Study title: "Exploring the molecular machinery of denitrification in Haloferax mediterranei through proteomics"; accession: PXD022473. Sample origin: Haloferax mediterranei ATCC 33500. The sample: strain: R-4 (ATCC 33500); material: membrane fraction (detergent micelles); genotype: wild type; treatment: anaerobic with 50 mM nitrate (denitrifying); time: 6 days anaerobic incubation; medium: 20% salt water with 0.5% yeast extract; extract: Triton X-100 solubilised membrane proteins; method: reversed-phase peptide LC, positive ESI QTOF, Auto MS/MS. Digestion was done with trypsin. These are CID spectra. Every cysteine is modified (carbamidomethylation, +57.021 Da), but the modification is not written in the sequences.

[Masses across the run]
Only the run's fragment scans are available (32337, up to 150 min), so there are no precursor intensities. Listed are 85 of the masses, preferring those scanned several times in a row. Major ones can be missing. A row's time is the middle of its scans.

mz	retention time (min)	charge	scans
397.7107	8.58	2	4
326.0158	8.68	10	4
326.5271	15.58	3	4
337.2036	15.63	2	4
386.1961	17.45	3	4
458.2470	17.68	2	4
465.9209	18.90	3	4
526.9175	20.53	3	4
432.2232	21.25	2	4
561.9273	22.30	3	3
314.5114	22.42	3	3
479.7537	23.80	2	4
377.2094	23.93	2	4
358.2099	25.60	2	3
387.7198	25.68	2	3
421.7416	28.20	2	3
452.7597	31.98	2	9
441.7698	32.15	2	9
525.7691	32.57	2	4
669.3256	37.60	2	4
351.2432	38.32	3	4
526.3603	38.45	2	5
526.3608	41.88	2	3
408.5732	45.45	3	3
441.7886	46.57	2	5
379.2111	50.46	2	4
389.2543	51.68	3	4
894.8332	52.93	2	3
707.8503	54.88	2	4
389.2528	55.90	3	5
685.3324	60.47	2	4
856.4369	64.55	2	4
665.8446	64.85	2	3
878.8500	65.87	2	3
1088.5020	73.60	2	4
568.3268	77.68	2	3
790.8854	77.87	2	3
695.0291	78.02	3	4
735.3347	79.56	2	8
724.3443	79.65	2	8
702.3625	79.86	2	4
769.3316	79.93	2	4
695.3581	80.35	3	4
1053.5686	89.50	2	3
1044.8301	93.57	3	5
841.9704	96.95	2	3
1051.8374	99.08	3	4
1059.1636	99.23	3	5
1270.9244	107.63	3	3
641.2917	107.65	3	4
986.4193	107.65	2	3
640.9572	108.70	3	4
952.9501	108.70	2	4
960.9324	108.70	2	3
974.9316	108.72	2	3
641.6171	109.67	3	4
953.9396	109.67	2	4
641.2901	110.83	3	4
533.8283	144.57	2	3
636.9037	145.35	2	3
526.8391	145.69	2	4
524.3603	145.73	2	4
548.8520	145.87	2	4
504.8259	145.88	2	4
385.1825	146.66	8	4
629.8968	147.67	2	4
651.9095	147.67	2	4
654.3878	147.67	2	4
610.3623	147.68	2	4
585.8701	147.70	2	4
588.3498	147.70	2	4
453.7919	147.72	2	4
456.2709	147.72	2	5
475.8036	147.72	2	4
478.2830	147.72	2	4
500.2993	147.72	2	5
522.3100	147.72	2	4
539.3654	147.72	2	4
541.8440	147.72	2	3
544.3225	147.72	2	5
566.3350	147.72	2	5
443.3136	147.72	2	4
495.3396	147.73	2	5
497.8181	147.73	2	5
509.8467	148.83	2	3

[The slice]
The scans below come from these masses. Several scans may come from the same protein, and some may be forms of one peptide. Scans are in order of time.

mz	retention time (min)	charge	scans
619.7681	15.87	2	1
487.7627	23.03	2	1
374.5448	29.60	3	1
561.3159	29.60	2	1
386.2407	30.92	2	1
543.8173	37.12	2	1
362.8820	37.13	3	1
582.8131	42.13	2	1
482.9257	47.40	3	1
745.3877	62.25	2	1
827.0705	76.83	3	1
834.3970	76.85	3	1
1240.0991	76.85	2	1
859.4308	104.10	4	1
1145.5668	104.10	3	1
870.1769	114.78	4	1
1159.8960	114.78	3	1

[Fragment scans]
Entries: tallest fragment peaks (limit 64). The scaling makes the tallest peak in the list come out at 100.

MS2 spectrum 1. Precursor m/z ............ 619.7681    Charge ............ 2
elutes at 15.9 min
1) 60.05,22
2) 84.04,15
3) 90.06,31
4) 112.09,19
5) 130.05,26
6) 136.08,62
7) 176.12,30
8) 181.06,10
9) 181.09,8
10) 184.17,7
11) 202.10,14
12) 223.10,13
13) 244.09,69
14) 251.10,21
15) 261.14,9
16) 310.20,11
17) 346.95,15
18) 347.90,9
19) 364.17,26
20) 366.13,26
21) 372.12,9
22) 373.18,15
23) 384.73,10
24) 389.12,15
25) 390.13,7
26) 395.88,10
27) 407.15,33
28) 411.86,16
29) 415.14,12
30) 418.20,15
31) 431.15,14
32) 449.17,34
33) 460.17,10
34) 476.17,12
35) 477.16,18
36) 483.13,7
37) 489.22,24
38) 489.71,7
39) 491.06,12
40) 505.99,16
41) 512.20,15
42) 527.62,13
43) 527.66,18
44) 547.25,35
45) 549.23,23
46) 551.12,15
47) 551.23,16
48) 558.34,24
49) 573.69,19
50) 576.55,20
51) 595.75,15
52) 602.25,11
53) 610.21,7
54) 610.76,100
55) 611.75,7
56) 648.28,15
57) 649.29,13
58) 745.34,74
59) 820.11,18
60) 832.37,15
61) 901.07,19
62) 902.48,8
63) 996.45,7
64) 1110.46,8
Ions assigned: 418.20 y3+ +QDR, 547.25 y4+ +E, 745.34 y6+ +PT, 373.18 y6++, 832.37 y7+ +S, 1110.46 y9+ +DY, 244.09 b2+ +QD, 407.15 b3+ +Y, 364.17 y6-H2O++, 489.22 y8-H2O++, 489.71 y8-NH3++, 390.13 b3-NH3+, 476.17 b4-H2O+, 477.16 b4-NH3+, 610.76 parent-H2O++, 223.10 int(YS-CO), 251.10 int(YS), 366.13 int(DYS), 60.05 imm S, 84.04 imm E-H2O, 112.09 imm R-NH3, 136.08 imm Y
Call: QDYSPTEQDR 99%

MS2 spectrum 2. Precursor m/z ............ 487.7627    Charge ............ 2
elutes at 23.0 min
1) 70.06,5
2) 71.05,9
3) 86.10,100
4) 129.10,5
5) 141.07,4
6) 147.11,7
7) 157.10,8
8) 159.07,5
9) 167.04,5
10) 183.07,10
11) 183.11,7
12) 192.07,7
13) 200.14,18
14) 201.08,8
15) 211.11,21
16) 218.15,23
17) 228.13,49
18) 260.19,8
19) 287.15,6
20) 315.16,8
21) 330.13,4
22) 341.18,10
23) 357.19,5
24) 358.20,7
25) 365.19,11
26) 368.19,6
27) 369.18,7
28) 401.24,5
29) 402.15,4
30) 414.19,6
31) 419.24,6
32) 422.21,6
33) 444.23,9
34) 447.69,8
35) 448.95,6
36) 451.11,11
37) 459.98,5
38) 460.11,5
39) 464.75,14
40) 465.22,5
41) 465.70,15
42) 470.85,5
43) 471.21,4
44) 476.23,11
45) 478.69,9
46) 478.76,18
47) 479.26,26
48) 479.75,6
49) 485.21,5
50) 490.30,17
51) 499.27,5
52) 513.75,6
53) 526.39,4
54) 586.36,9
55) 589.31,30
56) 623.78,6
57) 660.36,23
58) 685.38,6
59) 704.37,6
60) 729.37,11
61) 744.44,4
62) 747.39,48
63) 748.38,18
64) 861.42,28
Ions assigned: 147.11 y1+ +K, 218.15 y2+ +A, 476.23 y4+ +EE, 660.36 y6+ +AI, 747.39 y7+ +S, 861.42 y8+ +N, 228.13 b2+ +LN, 315.16 b3+ +S, 729.37 y7-H2O+, 365.19 y7-H2O++, 422.21 y8-H2O++, 211.11 b2-NH3+, 368.19 b4-H2O+, 369.18 b4-NH3+, 200.14 a2+, 478.76 parent-H2O++, 479.26 parent-NH3++, 141.07 int(SA-H2O), 159.07 int(SA), 183.07 int(EA-H2O), 201.08 int(EA), 330.13 int(EEA), 86.10 imm L/I
Call: LNSAIEEAK 99%

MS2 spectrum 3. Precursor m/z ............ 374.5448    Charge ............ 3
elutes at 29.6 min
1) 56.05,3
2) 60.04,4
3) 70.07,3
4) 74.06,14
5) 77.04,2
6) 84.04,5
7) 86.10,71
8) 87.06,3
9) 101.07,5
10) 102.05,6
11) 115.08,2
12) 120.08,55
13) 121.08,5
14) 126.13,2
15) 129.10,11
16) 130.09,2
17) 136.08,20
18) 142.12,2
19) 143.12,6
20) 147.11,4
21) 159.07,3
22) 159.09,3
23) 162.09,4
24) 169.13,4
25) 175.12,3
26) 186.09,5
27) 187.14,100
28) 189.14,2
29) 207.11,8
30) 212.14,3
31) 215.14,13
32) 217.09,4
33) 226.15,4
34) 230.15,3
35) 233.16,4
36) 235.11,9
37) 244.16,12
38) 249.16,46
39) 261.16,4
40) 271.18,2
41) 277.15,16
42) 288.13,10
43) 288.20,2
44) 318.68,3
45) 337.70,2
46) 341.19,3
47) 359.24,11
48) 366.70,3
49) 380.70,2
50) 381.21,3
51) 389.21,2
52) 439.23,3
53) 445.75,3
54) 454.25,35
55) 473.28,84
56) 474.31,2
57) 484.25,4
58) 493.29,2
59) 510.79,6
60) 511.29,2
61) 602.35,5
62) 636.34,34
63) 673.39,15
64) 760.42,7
Ions assigned: 147.11 y1+ +K, 74.06 y1++, 244.16 y2+ +P, 602.35 y5+ +ETK, 673.39 y6+ +A, 760.42 y7+ +S, 454.25 y8++ +F, 510.79 y9++ +I, 215.14 b2+ +TI, 129.10 y1-H2O+, 130.09 y1-NH3+, 226.15 y2-H2O+, 187.14 a2+, 207.11 int(FS-CO), 235.11 int(FS), 261.16 int(IF), 60.04 imm S, 70.07 imm P, 84.04 imm E-H2O, 86.10 imm L/I, 102.05 imm E, 120.08 imm F
Call: TIFSAETKPK 99%

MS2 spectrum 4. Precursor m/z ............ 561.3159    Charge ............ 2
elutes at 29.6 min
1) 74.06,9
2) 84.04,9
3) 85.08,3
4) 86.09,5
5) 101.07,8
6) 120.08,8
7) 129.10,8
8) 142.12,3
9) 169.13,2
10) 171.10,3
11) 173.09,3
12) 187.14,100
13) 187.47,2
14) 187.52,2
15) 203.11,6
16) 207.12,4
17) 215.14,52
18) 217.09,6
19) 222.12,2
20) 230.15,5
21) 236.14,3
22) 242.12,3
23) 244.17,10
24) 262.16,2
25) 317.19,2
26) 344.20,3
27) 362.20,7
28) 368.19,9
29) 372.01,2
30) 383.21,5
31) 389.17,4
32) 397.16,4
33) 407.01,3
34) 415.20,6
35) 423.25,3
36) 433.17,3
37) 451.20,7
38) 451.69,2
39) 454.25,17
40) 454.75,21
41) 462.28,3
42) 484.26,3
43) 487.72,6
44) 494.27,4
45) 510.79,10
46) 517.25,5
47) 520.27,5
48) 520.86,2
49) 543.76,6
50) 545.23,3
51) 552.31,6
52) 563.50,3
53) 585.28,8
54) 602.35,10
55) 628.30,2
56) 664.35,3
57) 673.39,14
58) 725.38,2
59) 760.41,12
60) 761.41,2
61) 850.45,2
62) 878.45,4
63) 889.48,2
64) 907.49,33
The same neutral mass as scan 3, in a different charge state and at about the same time. Recurring here: scan 3's b2+, y2+, y5+, y6+, y7+, y8++ and y9++.
Ions assigned: 244.17 y2+ +PK, 602.35 y5+ +ETK, 673.39 y6+ +A, 760.41 y7+ +S, 907.49 y8+ +F, 454.25 y8++, 510.79 y9++ +I, 215.14 b2+ +TI, 362.20 b3+ +F, 520.27 b5+ +SA, 878.45 b8+ +ETK, 889.48 y8-H2O+, 344.20 b3-H2O+, 74.06 a1+, 187.14 a2+, 552.31 parent-H2O++, 230.15 int(TK), 389.17 int(SAET), 84.04 imm E-H2O, 86.09 imm L/I
Call: TIFSAETKPK 99%

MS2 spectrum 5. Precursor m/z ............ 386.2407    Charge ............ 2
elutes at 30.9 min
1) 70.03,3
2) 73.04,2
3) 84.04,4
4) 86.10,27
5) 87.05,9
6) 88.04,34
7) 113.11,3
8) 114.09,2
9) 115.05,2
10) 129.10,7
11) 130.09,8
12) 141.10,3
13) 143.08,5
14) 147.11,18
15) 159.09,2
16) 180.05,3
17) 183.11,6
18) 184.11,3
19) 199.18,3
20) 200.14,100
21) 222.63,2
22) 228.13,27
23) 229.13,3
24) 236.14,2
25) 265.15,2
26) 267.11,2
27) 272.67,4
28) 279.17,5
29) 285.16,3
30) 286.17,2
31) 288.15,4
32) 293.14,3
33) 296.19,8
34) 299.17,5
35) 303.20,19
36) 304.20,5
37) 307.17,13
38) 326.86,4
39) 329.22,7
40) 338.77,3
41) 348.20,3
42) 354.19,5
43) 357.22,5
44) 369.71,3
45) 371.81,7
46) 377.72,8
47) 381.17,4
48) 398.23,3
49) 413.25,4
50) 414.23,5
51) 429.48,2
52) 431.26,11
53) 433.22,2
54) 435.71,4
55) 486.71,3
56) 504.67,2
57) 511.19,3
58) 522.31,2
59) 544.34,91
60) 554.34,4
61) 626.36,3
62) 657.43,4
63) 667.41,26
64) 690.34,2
Ions assigned: 303.20 y3+ +GVK, 431.26 y4+ +Q, 544.34 y5+ +I, 272.67 y5++, 657.43 y6+ +I, 329.22 y6++, 228.13 b2+ +NI, 129.10 y1-H2O+, 130.09 y1-NH3+, 413.25 y4-H2O+, 414.23 y4-NH3+, 87.05 a1+, 200.14 a2+, 377.72 parent-NH3++, 299.17 int(IQG), 84.04 imm Q-NH3, 86.10 imm L/I
Call: NIIQGVK 98%

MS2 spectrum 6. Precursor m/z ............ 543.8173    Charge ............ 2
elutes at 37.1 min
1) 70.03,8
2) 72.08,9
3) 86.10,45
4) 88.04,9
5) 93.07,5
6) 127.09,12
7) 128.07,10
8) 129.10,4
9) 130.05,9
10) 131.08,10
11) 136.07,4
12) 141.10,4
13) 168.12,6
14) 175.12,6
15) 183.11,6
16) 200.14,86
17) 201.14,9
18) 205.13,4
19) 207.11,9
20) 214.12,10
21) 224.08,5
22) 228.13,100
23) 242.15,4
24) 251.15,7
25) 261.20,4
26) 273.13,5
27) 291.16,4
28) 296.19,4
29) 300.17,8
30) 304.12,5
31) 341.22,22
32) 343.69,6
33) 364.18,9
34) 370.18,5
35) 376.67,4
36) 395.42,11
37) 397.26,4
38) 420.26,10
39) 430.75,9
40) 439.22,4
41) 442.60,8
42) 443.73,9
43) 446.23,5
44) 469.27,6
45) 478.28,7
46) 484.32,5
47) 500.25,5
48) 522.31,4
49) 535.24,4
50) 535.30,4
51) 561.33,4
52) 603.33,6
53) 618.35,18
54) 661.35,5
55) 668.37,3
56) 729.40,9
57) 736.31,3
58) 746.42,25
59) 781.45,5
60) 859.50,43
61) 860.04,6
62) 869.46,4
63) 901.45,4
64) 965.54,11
Compared with scan 5, the neutral mass is about 315.15 Da heavier. The peaks in common include that scan's b2+. Shifted by that mass: that scan's y3+ to 618.35 (y6+ here), y4+ to 746.42 (y7+ here), y5+ to 859.50 (y8+ here).
Ions assigned: 291.16 y3+ +GSK, 561.33 y5+ +VK[Carbamyl], 618.35 y6+ +G, 746.42 y7+ +Q, 859.50 y8+ +I, 228.13 b2+ +NI, 341.22 b3+ +I, 469.27 b4+ +Q, 129.10 y1-H2O+, 478.28 y9-NH3++, 200.14 a2+, 535.30 parent-NH3++, 72.08 imm V, 86.10 imm L/I
Call: NIIQGVK[Carbamyl]GSK 85%; alternatively other 15%

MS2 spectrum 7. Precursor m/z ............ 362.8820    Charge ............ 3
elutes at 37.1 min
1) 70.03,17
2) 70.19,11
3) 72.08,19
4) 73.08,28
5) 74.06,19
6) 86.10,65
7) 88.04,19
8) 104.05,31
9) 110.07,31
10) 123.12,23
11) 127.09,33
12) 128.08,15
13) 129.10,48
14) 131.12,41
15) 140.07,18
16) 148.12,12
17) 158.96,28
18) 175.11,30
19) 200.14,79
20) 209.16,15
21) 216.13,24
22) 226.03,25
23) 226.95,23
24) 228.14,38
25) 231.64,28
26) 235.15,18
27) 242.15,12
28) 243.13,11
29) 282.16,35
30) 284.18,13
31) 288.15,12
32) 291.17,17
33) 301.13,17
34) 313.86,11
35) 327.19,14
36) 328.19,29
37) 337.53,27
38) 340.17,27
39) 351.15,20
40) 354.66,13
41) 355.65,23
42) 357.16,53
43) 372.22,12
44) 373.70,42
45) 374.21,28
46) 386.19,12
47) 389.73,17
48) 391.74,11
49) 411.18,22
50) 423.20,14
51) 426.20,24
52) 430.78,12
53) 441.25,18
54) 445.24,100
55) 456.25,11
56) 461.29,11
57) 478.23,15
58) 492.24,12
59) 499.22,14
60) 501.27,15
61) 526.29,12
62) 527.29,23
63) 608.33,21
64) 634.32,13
Ions assigned: 74.06 y1++ +K, 291.17 y3+ +GS, 231.64 y4++ +K[Carbamyl], 228.14 b2+ +NI, 526.29 b5+ +IQG, 129.10 y1-H2O+, 216.13 y2-H2O+, 445.24 y4-NH3+, 608.33 b6-NH3+, 389.73 b7-H2O++, 200.14 a2+, 72.08 imm V, 86.10 imm L/I
Call: NIIQGVK[Carbamyl]GSK 60%; alternatively NIIQGVKGSK[Carbamyl] 30%
The fragments leave the site open.

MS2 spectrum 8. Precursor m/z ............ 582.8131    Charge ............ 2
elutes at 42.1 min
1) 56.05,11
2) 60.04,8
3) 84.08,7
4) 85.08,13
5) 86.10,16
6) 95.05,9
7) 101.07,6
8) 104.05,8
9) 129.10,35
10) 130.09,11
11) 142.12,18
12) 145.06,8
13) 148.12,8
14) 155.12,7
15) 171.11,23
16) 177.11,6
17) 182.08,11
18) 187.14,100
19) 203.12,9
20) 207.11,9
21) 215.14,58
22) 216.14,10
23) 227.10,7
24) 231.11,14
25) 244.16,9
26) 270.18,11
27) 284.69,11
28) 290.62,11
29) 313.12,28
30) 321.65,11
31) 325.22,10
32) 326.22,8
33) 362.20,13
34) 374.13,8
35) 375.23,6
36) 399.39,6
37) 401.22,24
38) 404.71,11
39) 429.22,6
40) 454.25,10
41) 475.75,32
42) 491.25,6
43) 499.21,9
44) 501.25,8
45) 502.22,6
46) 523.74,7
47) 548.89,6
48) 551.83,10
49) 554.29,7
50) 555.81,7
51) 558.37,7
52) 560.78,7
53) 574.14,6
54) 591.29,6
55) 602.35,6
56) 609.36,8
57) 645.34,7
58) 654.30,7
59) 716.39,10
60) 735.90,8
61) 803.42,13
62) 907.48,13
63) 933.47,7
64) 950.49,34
Ions assigned: 244.16 y2+ +PK, 645.34 y5+ +ETK[Carbamyl], 716.39 y6+ +A, 803.42 y7+ +S, 950.49 y8+ +F, 475.75 y8++, 215.14 b2+ +TI, 362.20 b3+ +F, 129.10 y1-H2O+, 130.09 y1-NH3+, 933.47 y8-NH3+, 501.25 b9-NH3++, 187.14 a2+, 60.04 imm S, 84.08 imm K-NH3, 86.10 imm L/I
Call: TIFSAETK[Carbamyl]PK 30%; alternatively other 70%

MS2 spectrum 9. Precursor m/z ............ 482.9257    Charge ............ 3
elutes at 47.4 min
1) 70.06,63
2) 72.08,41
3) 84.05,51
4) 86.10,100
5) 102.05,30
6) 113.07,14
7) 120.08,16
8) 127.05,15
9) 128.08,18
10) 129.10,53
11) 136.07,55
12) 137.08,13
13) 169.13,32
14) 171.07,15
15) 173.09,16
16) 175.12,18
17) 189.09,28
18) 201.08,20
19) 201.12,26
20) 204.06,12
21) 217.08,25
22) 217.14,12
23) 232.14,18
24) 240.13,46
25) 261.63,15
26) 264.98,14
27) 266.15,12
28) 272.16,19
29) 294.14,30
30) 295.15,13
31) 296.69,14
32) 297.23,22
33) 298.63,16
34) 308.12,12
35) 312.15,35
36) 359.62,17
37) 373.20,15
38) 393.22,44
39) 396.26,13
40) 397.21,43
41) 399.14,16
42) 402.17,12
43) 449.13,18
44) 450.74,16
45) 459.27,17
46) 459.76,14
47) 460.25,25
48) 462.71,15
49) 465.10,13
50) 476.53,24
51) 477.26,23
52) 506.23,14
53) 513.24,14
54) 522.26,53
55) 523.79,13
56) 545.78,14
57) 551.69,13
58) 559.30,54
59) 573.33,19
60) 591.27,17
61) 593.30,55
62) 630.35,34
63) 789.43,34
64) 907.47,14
Ions assigned: 175.12 y1+ +R, 393.22 y3+ +FA, 522.26 y4+ +E, 261.63 y4++, 593.30 y5+ +A, 789.43 y7+ +PV, 459.27 y8++ +K, 523.79 y9++ +E, 559.30 y10++ +A, 373.20 y10+++, 217.08 b2+ +ES, 312.15 b3-H2O+, 907.47 b9-H2O+, 102.05 a1+, 189.09 a2+, 477.26 parent-NH3+++, 201.08 int(AE), 201.12 int(SL), 272.16 int(SLA), 70.06 imm P, 72.08 imm V, 84.05 imm E-H2O, 86.10 imm L/I, 120.08 imm F
Call: ESLAEKPVAEFAR 99%

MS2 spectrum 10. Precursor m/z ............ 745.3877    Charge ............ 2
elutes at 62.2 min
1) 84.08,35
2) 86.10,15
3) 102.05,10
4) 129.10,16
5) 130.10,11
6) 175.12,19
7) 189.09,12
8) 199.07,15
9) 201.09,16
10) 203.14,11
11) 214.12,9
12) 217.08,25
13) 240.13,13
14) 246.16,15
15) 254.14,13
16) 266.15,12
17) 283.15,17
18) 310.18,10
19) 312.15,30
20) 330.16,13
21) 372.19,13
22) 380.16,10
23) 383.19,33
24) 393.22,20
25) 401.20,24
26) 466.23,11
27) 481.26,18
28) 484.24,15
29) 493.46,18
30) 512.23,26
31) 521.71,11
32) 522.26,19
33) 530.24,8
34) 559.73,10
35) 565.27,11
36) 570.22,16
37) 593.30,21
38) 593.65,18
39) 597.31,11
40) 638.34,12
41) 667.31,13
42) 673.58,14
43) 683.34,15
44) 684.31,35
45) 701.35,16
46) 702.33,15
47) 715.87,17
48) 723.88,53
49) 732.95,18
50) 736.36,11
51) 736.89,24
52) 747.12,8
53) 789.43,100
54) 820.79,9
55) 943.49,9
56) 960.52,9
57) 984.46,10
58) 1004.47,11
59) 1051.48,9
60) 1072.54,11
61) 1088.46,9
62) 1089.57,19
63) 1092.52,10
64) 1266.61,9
Compared with scan 9, this peptide measures about 43.01 Da heavier. The peaks in common include that scan's b2+, y1+, y3+, y4+, y5+ and y7+.
Ions assigned: 175.12 y1+ +R, 246.16 y2+ +A, 393.22 y3+ +F, 522.26 y4+ +E, 593.30 y5+ +A, 789.43 y7+ +PV, 960.52 y8+ +K[Carbamyl], 1089.57 y9+ +E, 217.08 b2+ +ES, 330.16 b3+ +L, 401.20 b4+ +A, 530.24 b5+ +E, 701.35 b6+ +K[Carbamyl], 943.49 y8-NH3+, 1072.54 y9-NH3+, 199.07 b2-H2O+, 312.15 b3-H2O+, 383.19 b4-H2O+, 512.23 b5-H2O+, 684.31 b6-NH3+, 189.09 a2+, 201.09 int(AE), 372.19 int(AEK[Carbamyl]), 86.10 imm L/I
Call: ESLAEK[Carbamyl]PVAEFAR 90%

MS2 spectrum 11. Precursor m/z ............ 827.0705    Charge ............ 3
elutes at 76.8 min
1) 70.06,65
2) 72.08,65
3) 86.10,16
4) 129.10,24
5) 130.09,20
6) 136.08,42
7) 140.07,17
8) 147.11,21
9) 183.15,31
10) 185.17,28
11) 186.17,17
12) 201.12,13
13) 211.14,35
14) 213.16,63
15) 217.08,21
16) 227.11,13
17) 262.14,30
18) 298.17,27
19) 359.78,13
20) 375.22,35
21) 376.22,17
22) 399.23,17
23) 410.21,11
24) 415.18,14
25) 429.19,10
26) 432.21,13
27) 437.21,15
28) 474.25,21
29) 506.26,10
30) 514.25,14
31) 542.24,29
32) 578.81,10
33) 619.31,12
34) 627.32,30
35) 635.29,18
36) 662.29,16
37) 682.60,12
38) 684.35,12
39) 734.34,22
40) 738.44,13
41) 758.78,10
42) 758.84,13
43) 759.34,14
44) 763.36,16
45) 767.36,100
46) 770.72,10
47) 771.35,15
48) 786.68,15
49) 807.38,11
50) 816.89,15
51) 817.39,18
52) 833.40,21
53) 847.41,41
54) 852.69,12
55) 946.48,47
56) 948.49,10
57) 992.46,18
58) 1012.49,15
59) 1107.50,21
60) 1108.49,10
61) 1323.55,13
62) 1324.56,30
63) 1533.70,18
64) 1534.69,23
Ions assigned: 147.11 y1+ +K, 262.14 y2+ +D, 375.22 y3+ +L, 506.26 y4+ +M, 635.29 y5+ +E, 763.36 y6+ +Q, 992.46 y8+ +TQ, 1107.50 y9+ +D, 1323.55 y11+ +SE, 662.29 y11++, 1533.70 y13+ +PL, 767.36 y13++, 816.89 y14++ +V, 213.16 b2+ +IV, 399.23 b4+ +AD, 627.32 b6+ +EV, 684.35 b7+ +G, 847.41 b8+ +Y, 946.48 b9+ +V, 130.09 y1-NH3+, 437.21 y7-H2O++, 758.84 y13-NH3++, 185.17 a2+, 211.14 int(PL), 217.08 int(SE), 298.17 int(PLS), 415.18 int(VADE), 542.24 int(PLSED), 70.06 imm P, 72.08 imm V, 86.10 imm L/I, 136.08 imm Y, 759.34 y13-NH3++ isotope, 817.39 y14++ isotope, 1534.69 y13+ isotope
Call: IVADEVGYVPLSEDTQQEMLDK 99%

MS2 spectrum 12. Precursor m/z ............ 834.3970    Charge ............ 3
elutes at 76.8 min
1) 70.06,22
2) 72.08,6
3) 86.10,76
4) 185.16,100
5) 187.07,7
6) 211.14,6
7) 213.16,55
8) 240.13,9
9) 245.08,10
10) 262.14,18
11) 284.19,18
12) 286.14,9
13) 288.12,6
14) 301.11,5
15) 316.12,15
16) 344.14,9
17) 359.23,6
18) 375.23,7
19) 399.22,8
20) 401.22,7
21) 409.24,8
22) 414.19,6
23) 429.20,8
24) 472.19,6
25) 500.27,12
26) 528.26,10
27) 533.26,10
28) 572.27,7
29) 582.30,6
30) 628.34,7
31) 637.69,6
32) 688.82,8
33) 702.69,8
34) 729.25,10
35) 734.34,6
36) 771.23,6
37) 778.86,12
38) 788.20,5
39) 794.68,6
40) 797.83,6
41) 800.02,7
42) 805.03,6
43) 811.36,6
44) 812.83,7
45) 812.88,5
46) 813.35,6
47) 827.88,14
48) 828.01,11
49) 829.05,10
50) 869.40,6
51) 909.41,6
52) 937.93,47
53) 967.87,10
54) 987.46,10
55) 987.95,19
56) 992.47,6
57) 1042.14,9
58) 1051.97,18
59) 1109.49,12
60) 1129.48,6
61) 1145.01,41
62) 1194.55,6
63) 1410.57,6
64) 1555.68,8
Against scan 11, the neutral mass is about 21.98 Da heavier. Shared peaks include scan 11's b2+, b4+, y2+, y3+ and y8+. Moved by the same mass, divided by the ion's charge: scan 11's y9+ to 1129.48, y13+ to 1555.68, y14++ to 827.88.
Ions assigned: 262.14 y2+ +DK, 375.23 y3+ +L, 992.47 y8+, 1129.48 y9+ +D[Cation:Na], 1555.68 y13+, 827.88 y14++ +V, 909.41 y15++ +Y, 937.93 y16++ +G, 987.46 y17++ +V, 1051.97 y18++ +E, 1109.49 y19++ +D, 1145.01 y20++ +A, 1194.55 y21++ +V, 213.16 b2+ +IV, 284.19 b3+ +A, 399.22 b4+ +D, 528.26 b5+ +E, 185.16 a2+, 500.27 a5+, 187.07 int(AD), 211.14 int(PL), 245.08 int(DE), 70.06 imm P, 72.08 imm V, 86.10 imm L/I
Call: IVADEVGYVPLSEDTQQEMLDK + a sodium ion in place of a proton (+21.982 Da) (site open) 90%

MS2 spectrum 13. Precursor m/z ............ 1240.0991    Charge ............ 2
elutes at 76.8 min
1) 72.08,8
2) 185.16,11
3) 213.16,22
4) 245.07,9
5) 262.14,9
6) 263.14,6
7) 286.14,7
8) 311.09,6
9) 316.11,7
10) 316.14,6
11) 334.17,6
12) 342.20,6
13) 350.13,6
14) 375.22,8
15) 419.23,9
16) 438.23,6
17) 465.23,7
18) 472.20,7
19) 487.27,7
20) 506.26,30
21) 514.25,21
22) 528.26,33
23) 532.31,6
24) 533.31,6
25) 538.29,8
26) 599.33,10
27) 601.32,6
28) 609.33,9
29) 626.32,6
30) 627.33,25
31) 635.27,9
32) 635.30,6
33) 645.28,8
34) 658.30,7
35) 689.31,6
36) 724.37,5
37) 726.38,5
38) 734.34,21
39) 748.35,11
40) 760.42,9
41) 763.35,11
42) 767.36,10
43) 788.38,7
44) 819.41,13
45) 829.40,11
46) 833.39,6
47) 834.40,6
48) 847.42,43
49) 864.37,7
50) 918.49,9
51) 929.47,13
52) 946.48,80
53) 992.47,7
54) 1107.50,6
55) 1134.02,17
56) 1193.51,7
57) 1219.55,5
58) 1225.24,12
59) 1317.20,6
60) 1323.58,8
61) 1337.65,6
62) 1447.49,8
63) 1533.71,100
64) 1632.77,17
The same neutral mass as scan 11, in a different charge state and at about the same time. The peaks in common include scan 11's y3+, y4+, y5+, y8+, y9+, y11+, y13+ and y13++.
Ions assigned: 262.14 y2+ +DK, 375.22 y3+ +L, 506.26 y4+ +M, 635.30 y5+ +E, 992.47 y8+ +TQQ, 1107.50 y9+ +D, 1323.58 y11+ +SE, 1533.71 y13+ +PL, 767.36 y13++, 1632.77 y14+ +V, 1134.02 y20++, 213.16 b2+ +IV, 528.26 b5+ +ADE, 627.33 b6+ +V, 847.42 b8+ +GY, 946.48 b9+ +V, 609.33 b6-H2O+, 829.40 b8-H2O+, 185.16 a2+, 918.49 a9+, 245.07 int(DE), 263.14 int(YV), 286.14 int(VAD), 316.11 int(ADE), 72.08 imm V
Call: IVADEVGYVPLSEDTQQEMLDK 99%

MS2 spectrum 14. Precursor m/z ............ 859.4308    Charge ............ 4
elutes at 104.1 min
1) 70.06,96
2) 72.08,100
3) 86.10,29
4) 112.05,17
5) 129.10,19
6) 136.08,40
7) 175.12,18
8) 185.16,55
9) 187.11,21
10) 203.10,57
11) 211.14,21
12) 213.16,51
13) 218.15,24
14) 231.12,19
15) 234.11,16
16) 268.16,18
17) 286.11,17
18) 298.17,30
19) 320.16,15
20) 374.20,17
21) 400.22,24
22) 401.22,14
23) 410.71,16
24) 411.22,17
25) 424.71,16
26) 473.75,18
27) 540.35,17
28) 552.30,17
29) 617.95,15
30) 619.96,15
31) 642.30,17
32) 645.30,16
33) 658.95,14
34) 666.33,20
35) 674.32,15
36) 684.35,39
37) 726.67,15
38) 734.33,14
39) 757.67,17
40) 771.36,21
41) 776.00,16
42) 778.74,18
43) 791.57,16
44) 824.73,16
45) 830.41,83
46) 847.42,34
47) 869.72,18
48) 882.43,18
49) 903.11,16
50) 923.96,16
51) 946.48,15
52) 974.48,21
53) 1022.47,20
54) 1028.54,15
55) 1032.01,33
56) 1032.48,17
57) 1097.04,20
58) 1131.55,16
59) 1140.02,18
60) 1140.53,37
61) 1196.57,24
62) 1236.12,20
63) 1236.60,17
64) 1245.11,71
Against scan 11, the neutral mass is about 955.50 Da heavier. The peaks in common include scan 11's b2+, b7+, b8+ and b9+. Shifted by that mass, divided by the ion's charge: scan 11's y11++ to 1140.02 (y20++ here), y13++ to 1245.11 (y22++ here).
Ions assigned: 218.15 y2+ +AK, 923.96 y16++, 974.48 y17++ +T, 1032.01 y18++ +D, 1140.02 y20++ +SE, 1196.57 y21++ +L, 1245.11 y22++ +P, 830.41 y22+++, 213.16 b2+ +IV, 684.35 b7+, 847.42 b8+ +Y, 946.48 b9+ +V, 129.10 y1-H2O+, 1236.60 y22-NH3++, 185.16 a2+, 298.17 int(PLS), 320.16 int(VGY), 70.06 imm P, 72.08 imm V, 86.10 imm L/I, 136.08 imm Y, 1140.53 y20++ isotope
Call: IVADEVGYVPLSEDTQQEMLDKLNSAIEEAK 90%

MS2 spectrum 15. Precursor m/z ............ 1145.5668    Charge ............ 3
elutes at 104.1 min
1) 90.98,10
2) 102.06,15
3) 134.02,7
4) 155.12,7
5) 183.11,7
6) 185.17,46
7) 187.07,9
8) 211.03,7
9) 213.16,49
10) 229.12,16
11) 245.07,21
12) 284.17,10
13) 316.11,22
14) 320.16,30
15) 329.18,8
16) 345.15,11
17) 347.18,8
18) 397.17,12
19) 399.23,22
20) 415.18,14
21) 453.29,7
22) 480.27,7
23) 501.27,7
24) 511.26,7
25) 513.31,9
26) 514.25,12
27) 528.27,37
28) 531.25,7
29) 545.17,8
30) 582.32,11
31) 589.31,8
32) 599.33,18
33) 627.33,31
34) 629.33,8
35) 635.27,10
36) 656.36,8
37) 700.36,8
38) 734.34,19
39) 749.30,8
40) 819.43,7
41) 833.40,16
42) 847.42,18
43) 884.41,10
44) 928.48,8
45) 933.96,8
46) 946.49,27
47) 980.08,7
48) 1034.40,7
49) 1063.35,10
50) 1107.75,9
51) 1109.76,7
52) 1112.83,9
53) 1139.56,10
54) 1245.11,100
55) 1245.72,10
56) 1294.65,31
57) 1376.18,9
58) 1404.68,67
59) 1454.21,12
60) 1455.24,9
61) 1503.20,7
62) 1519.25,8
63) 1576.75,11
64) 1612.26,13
Same neutral mass as scan 14, at another charge and at about the same time. Shared peaks include scan 14's b2+, b8+, b9+ and y22++.
Ions assigned: 589.31 y5+, 1245.11 y22++, 1294.65 y23++ +V, 1376.18 y24++ +Y, 1404.68 y25++ +G, 1454.21 y26++ +V, 213.16 b2+ +IV, 399.23 b4+ +AD, 528.27 b5+ +E, 627.33 b6+ +V, 847.42 b8+ +GY, 946.49 b9+ +V, 329.18 y3-H2O+, 928.48 b9-H2O+, 185.17 a2+, 1139.56 parent-H2O+++, 245.07 int(DE), 316.11 int(ADE), 320.16 int(VGY), 415.18 int(VADE), 102.06 imm E
Call: IVADEVGYVPLSEDTQQEMLDKLNSAIEEAK 90%

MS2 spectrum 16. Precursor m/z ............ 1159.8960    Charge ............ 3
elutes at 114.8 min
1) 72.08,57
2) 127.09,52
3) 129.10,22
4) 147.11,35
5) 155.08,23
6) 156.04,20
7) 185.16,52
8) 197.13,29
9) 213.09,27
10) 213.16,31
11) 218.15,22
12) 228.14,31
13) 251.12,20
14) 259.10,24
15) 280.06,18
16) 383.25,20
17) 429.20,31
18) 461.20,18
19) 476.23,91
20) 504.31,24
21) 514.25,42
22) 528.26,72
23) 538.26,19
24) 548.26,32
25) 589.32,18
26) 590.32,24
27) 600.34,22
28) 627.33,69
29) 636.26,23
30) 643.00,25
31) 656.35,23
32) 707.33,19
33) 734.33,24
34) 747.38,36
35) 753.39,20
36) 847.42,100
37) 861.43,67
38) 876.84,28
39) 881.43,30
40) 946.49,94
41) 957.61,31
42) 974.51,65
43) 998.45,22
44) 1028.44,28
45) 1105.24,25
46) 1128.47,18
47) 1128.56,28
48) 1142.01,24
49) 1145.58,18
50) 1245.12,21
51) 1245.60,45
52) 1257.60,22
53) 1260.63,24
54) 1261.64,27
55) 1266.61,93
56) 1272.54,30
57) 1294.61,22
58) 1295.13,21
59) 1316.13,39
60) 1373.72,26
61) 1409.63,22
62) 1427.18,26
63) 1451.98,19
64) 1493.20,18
Compared with scan 14, the neutral mass is about 42.97 Da heavier. Recurring here: that scan's b2+, b8+, b9+ and y2+. Shifted by that mass, divided by the ion's charge: scan 14's y22++ to 1266.61.
Ions assigned: 147.11 y1+ +K, 218.15 y2+ +A, 476.23 y4+ +EE, 589.32 y5+ +I, 747.38 y7+ +SA, 861.43 y8+ +N, 974.51 y9+ +L, 1260.63 y11+ +DK[Carbamyl], 1373.72 y12+ +L, 881.43 y15++ +QEM, 1266.61 y22++, 1316.13 y23++ +V, 213.16 b2+ +IV, 528.26 b5+ +ADE, 627.33 b6+ +V, 847.42 b8+ +GY, 946.49 b9+ +V, 129.10 y1-H2O+, 1257.60 y22-H2O++, 1493.20 b27-NH3++, 185.16 a2+, 228.14 int(LN), 72.08 imm V, 1261.64 y11+ isotope
Call: IVADEVGYVPLSEDTQQEMLDK[Carbamyl]LNSAIEEAK 90%

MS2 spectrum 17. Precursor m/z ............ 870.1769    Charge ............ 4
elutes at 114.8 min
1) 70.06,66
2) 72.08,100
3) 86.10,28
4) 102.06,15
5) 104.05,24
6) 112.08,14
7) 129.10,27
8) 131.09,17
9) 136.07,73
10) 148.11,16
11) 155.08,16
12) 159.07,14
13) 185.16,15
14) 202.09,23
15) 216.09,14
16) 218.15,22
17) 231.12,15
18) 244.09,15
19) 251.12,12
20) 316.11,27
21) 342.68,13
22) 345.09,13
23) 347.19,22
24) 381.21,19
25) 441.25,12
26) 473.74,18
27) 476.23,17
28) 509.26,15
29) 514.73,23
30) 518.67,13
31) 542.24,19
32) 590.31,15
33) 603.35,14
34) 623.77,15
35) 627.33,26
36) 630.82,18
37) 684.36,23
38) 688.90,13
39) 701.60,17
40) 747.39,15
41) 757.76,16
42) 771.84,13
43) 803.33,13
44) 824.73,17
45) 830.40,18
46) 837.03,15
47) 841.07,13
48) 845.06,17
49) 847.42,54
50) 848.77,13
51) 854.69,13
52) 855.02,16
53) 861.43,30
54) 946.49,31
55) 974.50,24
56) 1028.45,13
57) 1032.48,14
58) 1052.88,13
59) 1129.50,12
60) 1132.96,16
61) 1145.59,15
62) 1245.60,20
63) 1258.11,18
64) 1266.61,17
Ions assigned: 218.15 y2+ +AK, 347.19 y3+ +E, 476.23 y4+ +E, 747.39 y7+ +SAI, 861.43 y8+ +N, 974.50 y9+ +L, 1145.59 y10+ +K[Carbamyl], 630.82 y11++ +D, 1266.61 y22++, 627.33 b6+, 684.36 b7+ +G, 847.42 b8+ +Y, 946.49 b9+ +V, 129.10 y1-H2O+, 1258.11 y22-NH3++, 381.21 b4-H2O+, 185.16 a2+, 70.06 imm P, 72.08 imm V, 86.10 imm L/I, 102.06 imm E, 104.05 imm M, 136.07 imm Y
Call: IVADEVGYVPLSEDTQQEMLDK[Carbamyl]LNSAIEEAK 40%; alternatively other 60%

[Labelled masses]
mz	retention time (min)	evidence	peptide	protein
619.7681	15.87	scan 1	QDYSPTEQDR	pstS2
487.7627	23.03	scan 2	LNSAIEEAK	pstS2
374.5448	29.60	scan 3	TIFSAETKPK	pstS2
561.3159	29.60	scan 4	TIFSAETKPK	pstS2
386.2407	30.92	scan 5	NIIQGVK	pstS2
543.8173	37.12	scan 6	NIIQGVK[Carbamyl]GSK	pstS2
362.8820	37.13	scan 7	NIIQGVK[Carbamyl]GSK (site uncertain)	pstS2
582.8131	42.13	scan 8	TIFSAETK[Carbamyl]PK (only a guess)	pstS2, if the peptide is right
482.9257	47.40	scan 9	ESLAEKPVAEFAR	pstS2
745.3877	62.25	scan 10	ESLAEK[Carbamyl]PVAEFAR	pstS2
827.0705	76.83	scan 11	IVADEVGYVPLSEDTQQEMLDK	pstS2
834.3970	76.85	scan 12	IVADEVGYVPLSEDTQQEMLDK with a sodium ion in place of a proton (+21.982 Da); the site is not settled	pstS2
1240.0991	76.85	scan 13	IVADEVGYVPLSEDTQQEMLDK	pstS2
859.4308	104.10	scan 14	IVADEVGYVPLSEDTQQEMLDKLNSAIEEAK	pstS2
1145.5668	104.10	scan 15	IVADEVGYVPLSEDTQQEMLDKLNSAIEEAK	pstS2
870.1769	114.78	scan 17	IVADEVGYVPLSEDTQQEMLDK[Carbamyl]LNSAIEEAK (only a guess)	pstS2, if the peptide is right
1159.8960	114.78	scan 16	IVADEVGYVPLSEDTQQEMLDK[Carbamyl]LNSAIEEAK	pstS2

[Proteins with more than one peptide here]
- Scans 1, 2, 3, 4, 5, 6, 7, 9, 10, 11, 12, 13, 14, 15 and 16: 8 peptides of Phosphate ABC transporter periplasmic substrate-binding protein (pstS2, I3R759). These scans cover residues 164-173, 216-235, 291-303 and 314-344 of its 344 residues. Scans 8 and 17 may belong here too.